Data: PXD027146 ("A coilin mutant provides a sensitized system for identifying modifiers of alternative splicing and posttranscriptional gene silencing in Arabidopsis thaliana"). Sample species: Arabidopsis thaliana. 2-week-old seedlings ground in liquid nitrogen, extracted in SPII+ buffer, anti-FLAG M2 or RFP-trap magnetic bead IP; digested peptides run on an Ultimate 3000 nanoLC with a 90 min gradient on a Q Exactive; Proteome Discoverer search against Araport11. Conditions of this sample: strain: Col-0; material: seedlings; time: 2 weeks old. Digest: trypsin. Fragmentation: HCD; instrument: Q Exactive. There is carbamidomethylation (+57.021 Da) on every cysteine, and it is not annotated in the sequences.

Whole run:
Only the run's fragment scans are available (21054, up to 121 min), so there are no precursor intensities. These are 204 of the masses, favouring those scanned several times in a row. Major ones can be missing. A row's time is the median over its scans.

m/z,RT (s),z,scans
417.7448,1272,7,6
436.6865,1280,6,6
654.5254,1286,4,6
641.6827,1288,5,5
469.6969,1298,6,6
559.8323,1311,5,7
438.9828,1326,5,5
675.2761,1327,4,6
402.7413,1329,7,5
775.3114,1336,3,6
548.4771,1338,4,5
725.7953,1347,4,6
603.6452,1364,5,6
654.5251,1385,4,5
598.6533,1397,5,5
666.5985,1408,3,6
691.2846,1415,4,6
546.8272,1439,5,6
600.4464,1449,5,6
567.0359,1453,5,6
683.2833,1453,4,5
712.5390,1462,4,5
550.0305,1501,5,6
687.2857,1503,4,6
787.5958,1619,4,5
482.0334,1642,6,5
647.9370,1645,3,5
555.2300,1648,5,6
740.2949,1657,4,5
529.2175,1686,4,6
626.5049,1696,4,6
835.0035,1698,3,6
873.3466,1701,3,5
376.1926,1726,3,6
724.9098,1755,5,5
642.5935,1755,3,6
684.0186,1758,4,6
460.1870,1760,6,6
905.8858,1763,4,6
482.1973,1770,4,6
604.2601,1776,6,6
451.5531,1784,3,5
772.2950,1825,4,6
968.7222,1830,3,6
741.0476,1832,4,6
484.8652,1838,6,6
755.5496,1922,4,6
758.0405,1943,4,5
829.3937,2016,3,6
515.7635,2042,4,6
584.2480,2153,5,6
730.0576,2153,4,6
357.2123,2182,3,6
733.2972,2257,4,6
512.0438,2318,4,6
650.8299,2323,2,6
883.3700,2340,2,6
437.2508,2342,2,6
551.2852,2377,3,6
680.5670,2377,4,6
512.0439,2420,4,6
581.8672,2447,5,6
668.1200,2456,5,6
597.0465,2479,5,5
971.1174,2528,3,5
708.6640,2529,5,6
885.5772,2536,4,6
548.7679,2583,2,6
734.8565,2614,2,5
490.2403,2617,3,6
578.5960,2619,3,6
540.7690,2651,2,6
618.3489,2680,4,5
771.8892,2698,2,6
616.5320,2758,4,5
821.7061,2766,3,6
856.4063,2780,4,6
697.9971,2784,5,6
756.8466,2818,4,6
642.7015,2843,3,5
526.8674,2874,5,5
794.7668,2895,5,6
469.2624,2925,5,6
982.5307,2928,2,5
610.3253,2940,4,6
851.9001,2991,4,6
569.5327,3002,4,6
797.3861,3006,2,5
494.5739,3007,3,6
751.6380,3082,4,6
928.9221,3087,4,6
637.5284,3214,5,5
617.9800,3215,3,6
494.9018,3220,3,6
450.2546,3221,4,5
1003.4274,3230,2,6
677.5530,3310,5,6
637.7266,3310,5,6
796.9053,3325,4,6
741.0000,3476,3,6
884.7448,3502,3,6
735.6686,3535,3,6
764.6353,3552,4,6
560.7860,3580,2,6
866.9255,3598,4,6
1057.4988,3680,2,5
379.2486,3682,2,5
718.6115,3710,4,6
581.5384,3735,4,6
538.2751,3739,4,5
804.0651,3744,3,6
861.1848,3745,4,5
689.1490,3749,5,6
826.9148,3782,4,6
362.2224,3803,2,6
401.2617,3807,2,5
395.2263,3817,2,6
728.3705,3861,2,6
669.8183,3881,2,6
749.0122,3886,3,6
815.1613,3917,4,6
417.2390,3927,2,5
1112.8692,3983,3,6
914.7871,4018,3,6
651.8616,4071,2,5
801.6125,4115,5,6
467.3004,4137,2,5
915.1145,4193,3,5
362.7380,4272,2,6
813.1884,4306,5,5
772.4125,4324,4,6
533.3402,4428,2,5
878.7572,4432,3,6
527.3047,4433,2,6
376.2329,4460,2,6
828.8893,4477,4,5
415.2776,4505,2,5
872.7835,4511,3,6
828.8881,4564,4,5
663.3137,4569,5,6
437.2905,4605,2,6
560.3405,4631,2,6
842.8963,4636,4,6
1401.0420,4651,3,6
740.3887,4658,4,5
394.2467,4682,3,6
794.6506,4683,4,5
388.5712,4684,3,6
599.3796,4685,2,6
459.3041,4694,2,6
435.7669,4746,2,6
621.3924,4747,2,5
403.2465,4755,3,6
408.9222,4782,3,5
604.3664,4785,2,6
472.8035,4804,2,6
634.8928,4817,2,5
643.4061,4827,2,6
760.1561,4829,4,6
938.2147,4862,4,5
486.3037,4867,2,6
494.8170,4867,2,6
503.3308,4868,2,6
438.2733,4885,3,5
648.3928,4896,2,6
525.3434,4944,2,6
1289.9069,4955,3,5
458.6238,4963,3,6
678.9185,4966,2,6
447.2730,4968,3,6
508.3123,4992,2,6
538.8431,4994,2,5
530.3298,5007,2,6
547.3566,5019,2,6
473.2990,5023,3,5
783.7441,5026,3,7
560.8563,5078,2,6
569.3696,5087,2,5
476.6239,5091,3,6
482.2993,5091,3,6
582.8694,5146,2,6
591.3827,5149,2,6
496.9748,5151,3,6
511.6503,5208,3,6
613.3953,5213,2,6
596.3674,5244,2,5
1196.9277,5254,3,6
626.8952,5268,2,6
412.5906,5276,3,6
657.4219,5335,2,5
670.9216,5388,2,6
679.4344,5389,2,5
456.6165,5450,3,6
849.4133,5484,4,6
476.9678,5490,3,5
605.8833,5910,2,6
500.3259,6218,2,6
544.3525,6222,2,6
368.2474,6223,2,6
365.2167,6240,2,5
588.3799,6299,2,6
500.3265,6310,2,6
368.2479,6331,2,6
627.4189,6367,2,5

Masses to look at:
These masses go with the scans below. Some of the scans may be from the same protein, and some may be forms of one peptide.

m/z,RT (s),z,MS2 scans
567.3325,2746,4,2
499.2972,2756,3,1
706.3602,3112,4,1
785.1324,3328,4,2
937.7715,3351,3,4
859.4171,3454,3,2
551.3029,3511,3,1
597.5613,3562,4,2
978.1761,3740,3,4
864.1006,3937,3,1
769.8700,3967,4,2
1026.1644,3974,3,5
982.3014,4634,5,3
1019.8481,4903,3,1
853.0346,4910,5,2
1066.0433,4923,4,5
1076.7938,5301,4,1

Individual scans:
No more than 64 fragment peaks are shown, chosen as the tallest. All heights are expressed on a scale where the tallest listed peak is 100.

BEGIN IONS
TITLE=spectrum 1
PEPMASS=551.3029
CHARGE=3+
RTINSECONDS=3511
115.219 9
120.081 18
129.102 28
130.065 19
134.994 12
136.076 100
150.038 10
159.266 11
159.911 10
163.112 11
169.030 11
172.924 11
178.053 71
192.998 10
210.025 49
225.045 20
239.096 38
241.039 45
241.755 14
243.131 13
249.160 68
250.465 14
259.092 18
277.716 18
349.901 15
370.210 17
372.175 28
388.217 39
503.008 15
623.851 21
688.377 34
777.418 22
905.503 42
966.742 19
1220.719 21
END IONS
Match: YLEELVKIEFPGSK (90%)
Labelled peaks: [(120.081, "imm F"), (129.102, "y1-H2O+"), (136.076, "imm Y"), (243.131, "int. LE"), (249.160, "a2+"), (259.092, "int. EE"), (370.210, "y4-H2O+"), (372.175, "int. LEE"), (388.217, "y4+"), (623.851, "y11++"), (688.377, "y12++"), (777.418, "y7+"), (905.503, "y8+")]

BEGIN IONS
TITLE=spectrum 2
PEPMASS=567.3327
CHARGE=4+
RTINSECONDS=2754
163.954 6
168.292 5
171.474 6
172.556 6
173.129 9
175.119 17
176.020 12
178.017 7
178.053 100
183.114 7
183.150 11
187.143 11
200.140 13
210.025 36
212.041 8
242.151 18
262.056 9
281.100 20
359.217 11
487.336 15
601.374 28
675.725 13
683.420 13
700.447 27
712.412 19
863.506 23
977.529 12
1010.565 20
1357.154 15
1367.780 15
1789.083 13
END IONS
Match: IQVSNTKKPLFFYVNLAKR (90%)
Labelled peaks: [(175.119, "y1+"), (242.151, "b2+"), (487.336, "y4+"), (601.374, "y5+"), (675.725, "y17+++"), (683.420, "y6-NH3+"), (700.447, "y6+"), (863.506, "y7+"), (1010.565, "y8+"), (1367.780, "y11+")]

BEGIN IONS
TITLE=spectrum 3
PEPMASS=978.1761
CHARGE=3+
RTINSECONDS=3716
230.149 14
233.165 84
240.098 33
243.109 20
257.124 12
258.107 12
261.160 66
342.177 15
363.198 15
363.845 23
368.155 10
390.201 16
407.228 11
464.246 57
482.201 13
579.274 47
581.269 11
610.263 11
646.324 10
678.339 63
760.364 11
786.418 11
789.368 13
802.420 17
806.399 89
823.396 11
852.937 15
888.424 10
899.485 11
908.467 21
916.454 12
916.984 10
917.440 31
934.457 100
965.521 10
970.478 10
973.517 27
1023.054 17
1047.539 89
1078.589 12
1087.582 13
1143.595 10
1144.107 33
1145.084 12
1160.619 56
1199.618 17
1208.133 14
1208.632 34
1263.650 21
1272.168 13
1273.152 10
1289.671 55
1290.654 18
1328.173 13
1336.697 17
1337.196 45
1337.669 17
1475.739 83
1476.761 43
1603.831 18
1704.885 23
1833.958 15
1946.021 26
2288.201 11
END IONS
Match: FLEQQNQVLQTKWELLQQVDTSTR (99%)
Labelled peaks: [(230.149, "int. TK"), (233.165, "a2+"), (240.098, "int. EQ-H2O"), (243.109, "int. QN"), (257.124, "int. QQ"), (258.107, "int. EQ"), (261.160, "b2+"), (342.177, "int. NQV"), (363.198, "y3+"), (390.201, "b3+"), (464.246, "y4+"), (579.274, "y5+"), (646.324, "b5+"), (678.339, "y6+"), (760.364, "b6+"), (789.368, "y7-NH3+"), (802.420, "y13++"), (806.399, "y7+"), (852.937, "y14++"), (888.424, "b7+"), (908.467, "y15-NH3++"), (916.454, "y8-H2O+"), (916.984, "y15++"), (917.440, "y8-NH3+"), (934.457, "y8+"), (970.478, "b8-NH3+"), (973.517, "y16++"), (1023.054, "y17++"), (1047.539, "y9+"), (1078.589, "y18-NH3++"), (1143.595, "y10-NH3+"), (1144.107, "y19++"), (1160.619, "y10+"), (1199.618, "y20-NH3++"), (1208.133, "y20++"), (1208.632, "y20++ M+1"), (1263.650, "y21-NH3++"), (1272.168, "y21++"), (1289.671, "y11+"), (1328.173, "y22-NH3++"), (1336.697, "y22++"), (1337.196, "y22++ M+1"), (1475.739, "y12+"), (1603.831, "y13+"), (1704.885, "y14+"), (1946.021, "y16+")]

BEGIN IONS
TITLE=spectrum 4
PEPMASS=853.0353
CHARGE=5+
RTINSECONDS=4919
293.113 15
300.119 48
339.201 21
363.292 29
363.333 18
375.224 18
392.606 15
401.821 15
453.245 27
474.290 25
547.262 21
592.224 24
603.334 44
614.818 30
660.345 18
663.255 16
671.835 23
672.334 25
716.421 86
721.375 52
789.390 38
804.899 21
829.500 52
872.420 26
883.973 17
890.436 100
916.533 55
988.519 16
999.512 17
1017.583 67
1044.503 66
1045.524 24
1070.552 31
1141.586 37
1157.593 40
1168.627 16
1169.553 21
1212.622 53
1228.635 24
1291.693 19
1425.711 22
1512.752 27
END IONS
Match: FRQDIETPGLANVAATVMNLHGFVAPSDYETSLIEVVEK (90%)
Labelled peaks: [(293.113, "int. YE"), (300.119, "int. PSD"), (339.201, "int. PGLA"), (375.224, "y3+"), (453.245, "int. PGLAN"), (474.290, "y4+"), (547.262, "b4+"), (592.224, "int. PSDYE"), (603.334, "y5+"), (614.818, "b11++"), (660.345, "b5+"), (671.835, "b12++"), (672.334, "b12++ M+1"), (716.421, "y6+"), (721.375, "b13++"), (789.390, "b6+"), (804.899, "y14++"), (829.500, "y7+"), (872.420, "b7-H2O+"), (890.436, "b7+"), (916.533, "y8+"), (1017.583, "y9+"), (1044.503, "b9+"), (1157.593, "b10+"), (1228.635, "b11+")]

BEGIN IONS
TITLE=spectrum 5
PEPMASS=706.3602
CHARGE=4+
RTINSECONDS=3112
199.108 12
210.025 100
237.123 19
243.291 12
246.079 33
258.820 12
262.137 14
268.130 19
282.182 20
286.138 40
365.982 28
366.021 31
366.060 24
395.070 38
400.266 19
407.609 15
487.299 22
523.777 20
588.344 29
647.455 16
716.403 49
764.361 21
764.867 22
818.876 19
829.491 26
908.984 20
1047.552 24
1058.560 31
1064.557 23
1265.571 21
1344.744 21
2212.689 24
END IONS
Match: TTTYPALCVHSLSVYANDIQTSPKR (90%)
Labelled peaks: [(282.182, "int. PAL"), (286.138, "b3-H2O+"), (400.266, "y3+"), (487.299, "y4+"), (588.344, "y5+"), (716.403, "y6+"), (829.491, "y7+"), (1058.560, "y9+")]

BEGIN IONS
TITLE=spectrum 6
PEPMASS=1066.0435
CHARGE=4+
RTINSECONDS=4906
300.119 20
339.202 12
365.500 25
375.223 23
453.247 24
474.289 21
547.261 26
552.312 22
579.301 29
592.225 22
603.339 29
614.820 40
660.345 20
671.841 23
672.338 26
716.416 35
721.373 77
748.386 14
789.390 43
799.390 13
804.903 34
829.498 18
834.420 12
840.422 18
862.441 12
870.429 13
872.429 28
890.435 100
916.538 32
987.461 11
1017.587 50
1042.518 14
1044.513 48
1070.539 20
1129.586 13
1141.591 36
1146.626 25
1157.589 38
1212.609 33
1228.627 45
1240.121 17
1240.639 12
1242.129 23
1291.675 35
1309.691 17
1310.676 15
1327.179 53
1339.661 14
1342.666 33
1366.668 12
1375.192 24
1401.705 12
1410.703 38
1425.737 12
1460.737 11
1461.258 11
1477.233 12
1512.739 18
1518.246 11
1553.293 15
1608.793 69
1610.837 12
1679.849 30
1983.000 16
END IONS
The same neutral mass as scan 4, in a different charge state and at about the same time. The peaks in common include that scan's y3+, y4+, y5+, y6+, y7+, y8+, y9+ and y14++.
Match: FRQDIETPGLANVAATVMNLHGFVAPSDYETSLIEVVEK (99%)
Labelled peaks: [(300.119, "int. PSD"), (339.202, "int. PGLA"), (375.223, "y3+"), (453.247, "int. PGLAN"), (474.289, "y4+"), (547.261, "b4+"), (552.312, "int. PGLANV"), (579.301, "b10++"), (592.225, "int. PSDYE"), (603.339, "y5+"), (614.820, "b11++"), (660.345, "b5+"), (671.841, "b12++"), (672.338, "b12++ M+1"), (716.416, "y6+"), (721.373, "b13++"), (748.386, "b14-NH3++"), (789.390, "b6+"), (804.903, "y14++"), (829.498, "y7+"), (834.420, "b16-NH3++"), (840.422, "y15++"), (862.441, "a7+"), (872.429, "b7-H2O+"), (890.435, "b7+"), (916.538, "y8+"), (1017.587, "y9+"), (1044.513, "b9+"), (1129.586, "y10-NH3+"), (1146.626, "y10+"), (1157.589, "b10+"), (1228.627, "b11+"), (1242.129, "b23++"), (1291.675, "b24++"), (1309.691, "y11+"), (1327.179, "b25++"), (1339.661, "y24++"), (1342.666, "b12+"), (1366.668, "y25-NH3++"), (1375.192, "y25++"), (1401.705, "y26-H2O++"), (1410.703, "y26++"), (1608.793, "y14+"), (1679.849, "y15+"), (1983.000, "y18+")]

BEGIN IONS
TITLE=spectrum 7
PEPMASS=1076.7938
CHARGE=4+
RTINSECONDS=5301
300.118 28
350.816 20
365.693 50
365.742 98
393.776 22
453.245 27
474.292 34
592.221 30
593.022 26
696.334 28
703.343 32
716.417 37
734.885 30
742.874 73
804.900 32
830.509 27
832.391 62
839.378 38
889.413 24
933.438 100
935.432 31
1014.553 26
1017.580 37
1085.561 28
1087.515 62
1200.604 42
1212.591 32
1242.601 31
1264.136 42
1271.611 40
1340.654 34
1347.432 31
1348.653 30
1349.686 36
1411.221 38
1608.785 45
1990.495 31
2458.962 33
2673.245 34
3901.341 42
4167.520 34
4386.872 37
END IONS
Match: [Carbamyl]-FRQDIETPGLANVAATVMNLHGFVAPSDYETSLIEVVEK (30%)
Labelled peaks: [(300.118, "int. PSD"), (453.245, "int. PGLAN"), (474.292, "y4+"), (592.221, "int. PSDYE"), (703.343, "b5+"), (716.417, "y6+"), (742.874, "b13++"), (804.900, "y14++"), (832.391, "b6+"), (933.438, "b7+"), (1017.580, "y9+"), (1087.515, "b9+"), (1200.604, "b10+"), (1608.785, "y14+")]

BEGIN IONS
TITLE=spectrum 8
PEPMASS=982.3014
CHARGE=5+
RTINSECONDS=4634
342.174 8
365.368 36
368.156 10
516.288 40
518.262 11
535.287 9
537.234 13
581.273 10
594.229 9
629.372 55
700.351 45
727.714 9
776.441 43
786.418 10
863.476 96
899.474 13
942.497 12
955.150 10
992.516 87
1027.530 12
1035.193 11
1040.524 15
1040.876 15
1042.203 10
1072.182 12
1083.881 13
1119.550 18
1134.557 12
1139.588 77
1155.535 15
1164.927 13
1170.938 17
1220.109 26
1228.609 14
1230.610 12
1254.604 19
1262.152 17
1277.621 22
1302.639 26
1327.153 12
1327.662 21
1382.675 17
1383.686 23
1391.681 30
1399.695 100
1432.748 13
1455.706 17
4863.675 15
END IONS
Match: FLEQQNQVLQTKWELLQQVDTSTRTHNLEPYFESFINNLR (90%)
Labelled peaks: [(516.288, "y4+"), (518.262, "b4+"), (537.234, "int. EPYF"), (629.372, "y5+"), (700.351, "y11++"), (776.441, "y6+"), (863.476, "y7+"), (992.516, "y8+"), (1139.588, "y9+"), (1220.109, "y20++"), (1228.609, "b10+"), (1277.621, "y21++"), (1302.639, "y10+"), (1327.153, "y22++"), (1327.662, "y22++ M+1"), (1382.675, "y11-NH3+"), (1383.686, "y11-NH3+ M+1"), (1399.695, "y11+")]

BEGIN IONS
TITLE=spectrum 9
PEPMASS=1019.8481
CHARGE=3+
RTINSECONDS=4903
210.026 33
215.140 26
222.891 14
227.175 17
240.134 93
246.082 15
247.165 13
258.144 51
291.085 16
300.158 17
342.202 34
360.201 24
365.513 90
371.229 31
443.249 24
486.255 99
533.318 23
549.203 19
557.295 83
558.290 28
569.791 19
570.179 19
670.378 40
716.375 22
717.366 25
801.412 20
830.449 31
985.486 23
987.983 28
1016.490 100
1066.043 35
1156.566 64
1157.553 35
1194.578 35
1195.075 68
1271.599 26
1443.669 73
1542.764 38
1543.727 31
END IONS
Match: [Carbamyl]-TILDAIEQVGGIYVVTADHGNAEDMVKR (40%)
Labelled peaks: [(227.175, "int. IL"), (240.134, "b2-H2O+"), (258.144, "b2+"), (342.202, "int. ILD"), (371.229, "b3+"), (486.255, "b4+"), (533.318, "y4+"), (557.295, "b5+"), (670.378, "b6+"), (987.983, "y18++"), (1016.490, "y19++"), (1066.043, "y20++"), (1156.566, "y10+"), (1194.578, "y22++"), (1195.075, "y22++ M+1"), (1271.599, "y11+"), (1443.669, "y13+")]

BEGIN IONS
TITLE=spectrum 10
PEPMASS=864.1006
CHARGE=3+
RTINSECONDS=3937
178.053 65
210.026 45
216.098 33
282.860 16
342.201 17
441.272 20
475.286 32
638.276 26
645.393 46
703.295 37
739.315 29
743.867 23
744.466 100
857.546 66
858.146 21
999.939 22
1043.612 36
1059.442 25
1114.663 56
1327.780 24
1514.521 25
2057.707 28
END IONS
Match: SQGEGSKVEEENMAAWLVGINTLK (90%)
Labelled peaks: [(216.098, "b2+"), (475.286, "y4+"), (645.393, "y6+"), (703.295, "b13++"), (744.466, "y7+"), (857.546, "y8+"), (1043.612, "y9+"), (1114.663, "y10+")]

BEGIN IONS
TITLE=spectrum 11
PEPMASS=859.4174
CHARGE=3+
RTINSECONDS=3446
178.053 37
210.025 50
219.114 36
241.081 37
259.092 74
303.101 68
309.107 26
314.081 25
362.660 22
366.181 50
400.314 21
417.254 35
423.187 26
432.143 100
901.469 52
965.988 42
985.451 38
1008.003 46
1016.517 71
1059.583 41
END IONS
Match: [Acetyl]-MEEITEGVNNMNLAVDTQKKNR (90%)
Labelled peaks: [(241.081, "int. EE-H2O"), (259.092, "int. EE"), (303.101, "b2+"), (417.254, "y3+"), (432.143, "b3+"), (901.469, "y16++"), (965.988, "y17++"), (1008.003, "y18-NH3++"), (1016.517, "y18++"), (1059.583, "y9+")]

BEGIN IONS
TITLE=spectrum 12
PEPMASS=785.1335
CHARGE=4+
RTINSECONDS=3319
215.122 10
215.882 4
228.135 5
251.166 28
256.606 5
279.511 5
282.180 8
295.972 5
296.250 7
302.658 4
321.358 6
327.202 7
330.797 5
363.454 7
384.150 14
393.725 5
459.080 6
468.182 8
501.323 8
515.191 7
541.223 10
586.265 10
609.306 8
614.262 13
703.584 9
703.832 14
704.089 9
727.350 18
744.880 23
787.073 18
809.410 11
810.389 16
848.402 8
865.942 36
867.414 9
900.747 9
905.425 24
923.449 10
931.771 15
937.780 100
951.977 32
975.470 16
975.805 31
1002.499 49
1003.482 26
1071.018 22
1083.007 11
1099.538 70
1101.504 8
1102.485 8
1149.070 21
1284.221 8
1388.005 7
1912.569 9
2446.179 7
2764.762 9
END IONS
Match: VNLPNGDMVGHTGDIEATVVACEAADRAVR (99%)
Labelled peaks: [(228.135, "int. NL"), (251.166, "y4++"), (327.202, "b3+"), (384.150, "int. PNGD"), (501.323, "y4+"), (515.191, "int. PNGDM"), (609.306, "y11++"), (614.262, "int. PNGDMV"), (703.584, "y27++++"), (703.832, "y27++++ M+1"), (704.089, "y27++++ M+2"), (744.880, "y14++"), (809.410, "y15++"), (848.402, "y24+++"), (865.942, "y16++"), (867.414, "y25+++"), (905.425, "y26+++"), (923.449, "y17++"), (931.771, "b27+++"), (937.780, "y27+++"), (951.977, "y18++"), (975.470, "y28+++"), (975.805, "y28+++ M+1"), (1002.499, "y19++"), (1071.018, "y20++"), (1099.538, "y21++"), (1101.504, "y10-NH3+"), (1149.070, "y22++")]

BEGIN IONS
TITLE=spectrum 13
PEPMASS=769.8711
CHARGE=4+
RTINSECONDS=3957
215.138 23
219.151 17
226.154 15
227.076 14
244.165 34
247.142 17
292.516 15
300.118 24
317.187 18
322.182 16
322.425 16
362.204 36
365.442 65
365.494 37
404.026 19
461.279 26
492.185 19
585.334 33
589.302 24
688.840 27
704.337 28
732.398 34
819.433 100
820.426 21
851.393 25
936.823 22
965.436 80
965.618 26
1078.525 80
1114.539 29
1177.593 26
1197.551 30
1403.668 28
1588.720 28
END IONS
Match: SGYFNEKLEEYVEIPSDSGISFNVQPK (90%)
Labelled peaks: [(226.154, "y2-H2O+"), (244.165, "y2+"), (300.118, "int. PSD"), (585.334, "y5+"), (732.398, "y6+"), (819.433, "y7+"), (851.393, "b14++"), (1197.551, "b10+"), (1588.720, "b13+")]
Likely also present: TLFVINFDAQNTR/2 at m/z 769.90, with b2+ 215.138, b3+ 362.204, y5+ 589.302, y8+ 965.436, y9+ 1078.525, y10+ 1177.593

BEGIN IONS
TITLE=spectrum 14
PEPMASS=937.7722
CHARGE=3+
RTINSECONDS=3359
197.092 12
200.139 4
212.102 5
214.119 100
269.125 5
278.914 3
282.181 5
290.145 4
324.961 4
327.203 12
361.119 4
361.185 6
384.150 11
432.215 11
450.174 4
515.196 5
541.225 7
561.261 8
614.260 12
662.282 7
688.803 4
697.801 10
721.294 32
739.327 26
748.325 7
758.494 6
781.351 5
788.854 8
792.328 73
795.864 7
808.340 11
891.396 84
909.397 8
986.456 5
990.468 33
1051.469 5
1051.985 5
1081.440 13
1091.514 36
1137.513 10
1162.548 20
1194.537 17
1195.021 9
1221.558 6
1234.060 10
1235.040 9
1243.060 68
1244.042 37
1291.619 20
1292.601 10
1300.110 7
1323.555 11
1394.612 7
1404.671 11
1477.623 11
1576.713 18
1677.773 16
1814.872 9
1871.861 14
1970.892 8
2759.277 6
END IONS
Match: VNLPNGDMVGHTGDIEATVVACEAADR (99%)
Labelled peaks: [(197.092, "b2-NH3+"), (212.102, "int. PN"), (214.119, "b2+"), (269.125, "int. PNG"), (290.145, "y2+"), (327.203, "b3+"), (361.119, "int. ACE"), (361.185, "y3+"), (384.150, "int. PNGD"), (432.215, "y4+"), (561.261, "y5+"), (614.260, "int. PNGDMV"), (721.294, "y6+"), (788.854, "y15++"), (792.328, "y7+"), (891.396, "y8+"), (990.468, "y9+"), (1051.469, "y20++"), (1091.514, "y10+"), (1137.513, "y22++"), (1162.548, "y11+"), (1194.537, "y23++"), (1234.060, "y24-H2O++"), (1243.060, "y24++"), (1292.601, "b13+"), (1404.671, "y13+"), (1576.713, "y15+"), (1677.773, "y16+"), (1871.861, "y18+"), (1970.892, "y19+")]

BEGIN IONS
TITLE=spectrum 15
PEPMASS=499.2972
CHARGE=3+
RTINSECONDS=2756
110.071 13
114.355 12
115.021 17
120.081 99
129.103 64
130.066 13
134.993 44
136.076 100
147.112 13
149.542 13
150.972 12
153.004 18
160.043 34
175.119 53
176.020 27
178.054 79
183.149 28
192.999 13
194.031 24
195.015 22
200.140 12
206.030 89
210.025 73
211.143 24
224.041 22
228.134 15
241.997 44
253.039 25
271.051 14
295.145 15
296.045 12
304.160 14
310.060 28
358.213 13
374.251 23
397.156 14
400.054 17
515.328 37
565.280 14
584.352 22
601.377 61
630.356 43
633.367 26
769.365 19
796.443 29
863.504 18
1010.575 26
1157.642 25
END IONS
Relative to scan 2, this peptide measures about 770.43 Da lighter. Shared peaks include that scan's y1+, y5+, y7+ and y8+.
Match: KPLFFYVNLAKR (99%)
Labelled peaks: [(120.081, "imm F"), (136.076, "imm Y"), (175.119, "y1+"), (358.213, "int. PLF"), (374.251, "y3+"), (584.352, "y5-NH3+"), (601.377, "y5+"), (633.367, "b5+"), (796.443, "b6+"), (863.504, "y7+"), (1010.575, "y8+"), (1157.642, "y9+")]

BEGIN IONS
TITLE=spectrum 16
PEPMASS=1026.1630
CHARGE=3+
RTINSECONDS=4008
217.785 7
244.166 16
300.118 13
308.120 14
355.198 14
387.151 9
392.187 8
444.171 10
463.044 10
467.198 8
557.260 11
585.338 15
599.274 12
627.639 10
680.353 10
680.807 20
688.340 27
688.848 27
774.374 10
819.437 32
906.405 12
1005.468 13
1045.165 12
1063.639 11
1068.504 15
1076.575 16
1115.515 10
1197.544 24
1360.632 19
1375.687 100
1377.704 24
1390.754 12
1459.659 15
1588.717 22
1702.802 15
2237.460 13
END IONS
Same neutral mass as scan 13, in a different charge state. The peaks in common include scan 13's b10+, b13+, y2+, y5+ and y7+.
Match: SGYFNEKLEEYVEIPSDSGISFNVQPK (90%)
Labelled peaks: [(244.166, "y2+"), (300.118, "int. PSD"), (308.120, "b3+"), (355.198, "y3-NH3+"), (387.151, "int. PSDS"), (444.171, "int. PSDSG"), (557.260, "int. PSDSGI"), (585.338, "y5+"), (599.274, "b10++"), (680.807, "b11++"), (688.340, "y13++"), (819.437, "y7+"), (1068.504, "b9+"), (1076.575, "y10+"), (1197.544, "b10+"), (1375.687, "y13+"), (1588.717, "b13+")]

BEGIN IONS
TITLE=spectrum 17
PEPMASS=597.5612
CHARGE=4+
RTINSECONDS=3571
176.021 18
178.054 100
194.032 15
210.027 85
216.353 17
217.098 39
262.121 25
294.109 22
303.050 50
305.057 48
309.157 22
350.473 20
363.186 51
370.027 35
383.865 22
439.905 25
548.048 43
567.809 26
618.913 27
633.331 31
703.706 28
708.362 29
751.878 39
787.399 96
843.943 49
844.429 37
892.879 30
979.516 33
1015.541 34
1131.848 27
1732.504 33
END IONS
Match: FNPAGTLIASGSHDREIFLWR (90%)
Labelled peaks: [(262.121, "b2+"), (567.809, "y8++"), (708.362, "y11++"), (751.878, "y12++"), (787.399, "y13++"), (843.943, "y14++"), (979.516, "y17++")]

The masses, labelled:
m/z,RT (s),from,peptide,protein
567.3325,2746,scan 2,IQVSNTKKPLFFYVNLAKR,IRP5
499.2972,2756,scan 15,KPLFFYVNLAKR,IRP5
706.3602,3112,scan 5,TTTYPALCVHSLSVYANDIQTSPKR,Ripening-related protein-like (Q8L8T0)
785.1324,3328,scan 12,VNLPNGDMVGHTGDIEATVVACEAADRAVR,PGM2
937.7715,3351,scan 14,VNLPNGDMVGHTGDIEATVVACEAADR,PGM2
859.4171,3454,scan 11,[Acetyl]-MEEITEGVNNMNLAVDTQKKNR,IRP5
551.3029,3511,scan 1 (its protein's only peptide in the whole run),YLEELVKIEFPGSK,PCAP1 (rests on one peptide)
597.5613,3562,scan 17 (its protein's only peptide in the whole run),FNPAGTLIASGSHDREIFLWR,At2g43770 (O22826) (rests on one peptide)
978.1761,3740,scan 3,FLEQQNQVLQTKWELLQQVDTSTR,"KRT1 of Homo sapiens (or a close relative), a contaminant"
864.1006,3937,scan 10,SQGEGSKVEEENMAAWLVGINTLK,SDH
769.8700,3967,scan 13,SGYFNEKLEEYVEIPSDSGISFNVQPK,PGM2 (or a close relative)
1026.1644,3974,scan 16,SGYFNEKLEEYVEIPSDSGISFNVQPK,PGM2 (or a close relative)
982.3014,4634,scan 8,FLEQQNQVLQTKWELLQQVDTSTRTHNLEPYFESFINNLR,"KRT1 of Homo sapiens (or a close relative), a contaminant"
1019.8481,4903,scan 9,[Carbamyl]-TILDAIEQVGGIYVVTADHGNAEDMVKR (only a guess),"PGM2, if the peptide is right"
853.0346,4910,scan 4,FRQDIETPGLANVAATVMNLHGFVAPSDYETSLIEVVEK,PGM2
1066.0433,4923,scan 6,FRQDIETPGLANVAATVMNLHGFVAPSDYETSLIEVVEK,PGM2
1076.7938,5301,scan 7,[Carbamyl]-FRQDIETPGLANVAATVMNLHGFVAPSDYETSLIEVVEK (only a guess),"PGM2, if the peptide is right"

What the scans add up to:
- Scans 2, 11 and 15: 3 peptides of Alba DNA/RNA-binding protein (IRP5, Q9LP53). These scans cover residues 1-41 of its 130 residues.
- Scans 3 and 8: 2 peptides of Keratin, type II cytoskeletal 1 (KRT1, P04264, Homo sapiens), a common contaminant. These scans cover residues 200-239 of its 644 residues.
- Scans 4, 6, 12, 13, 14 and 16: 4 peptides of Probable 2,3-bisphosphoglycerate-independent phosphoglycerate mutase 2 (PGM2, Q9M9K1). These scans cover residues 375-401, 425-454 and 522-560 of its 560 residues. 1 of the peptides could also come from a close relative. Scans 7 and 9 may belong here too.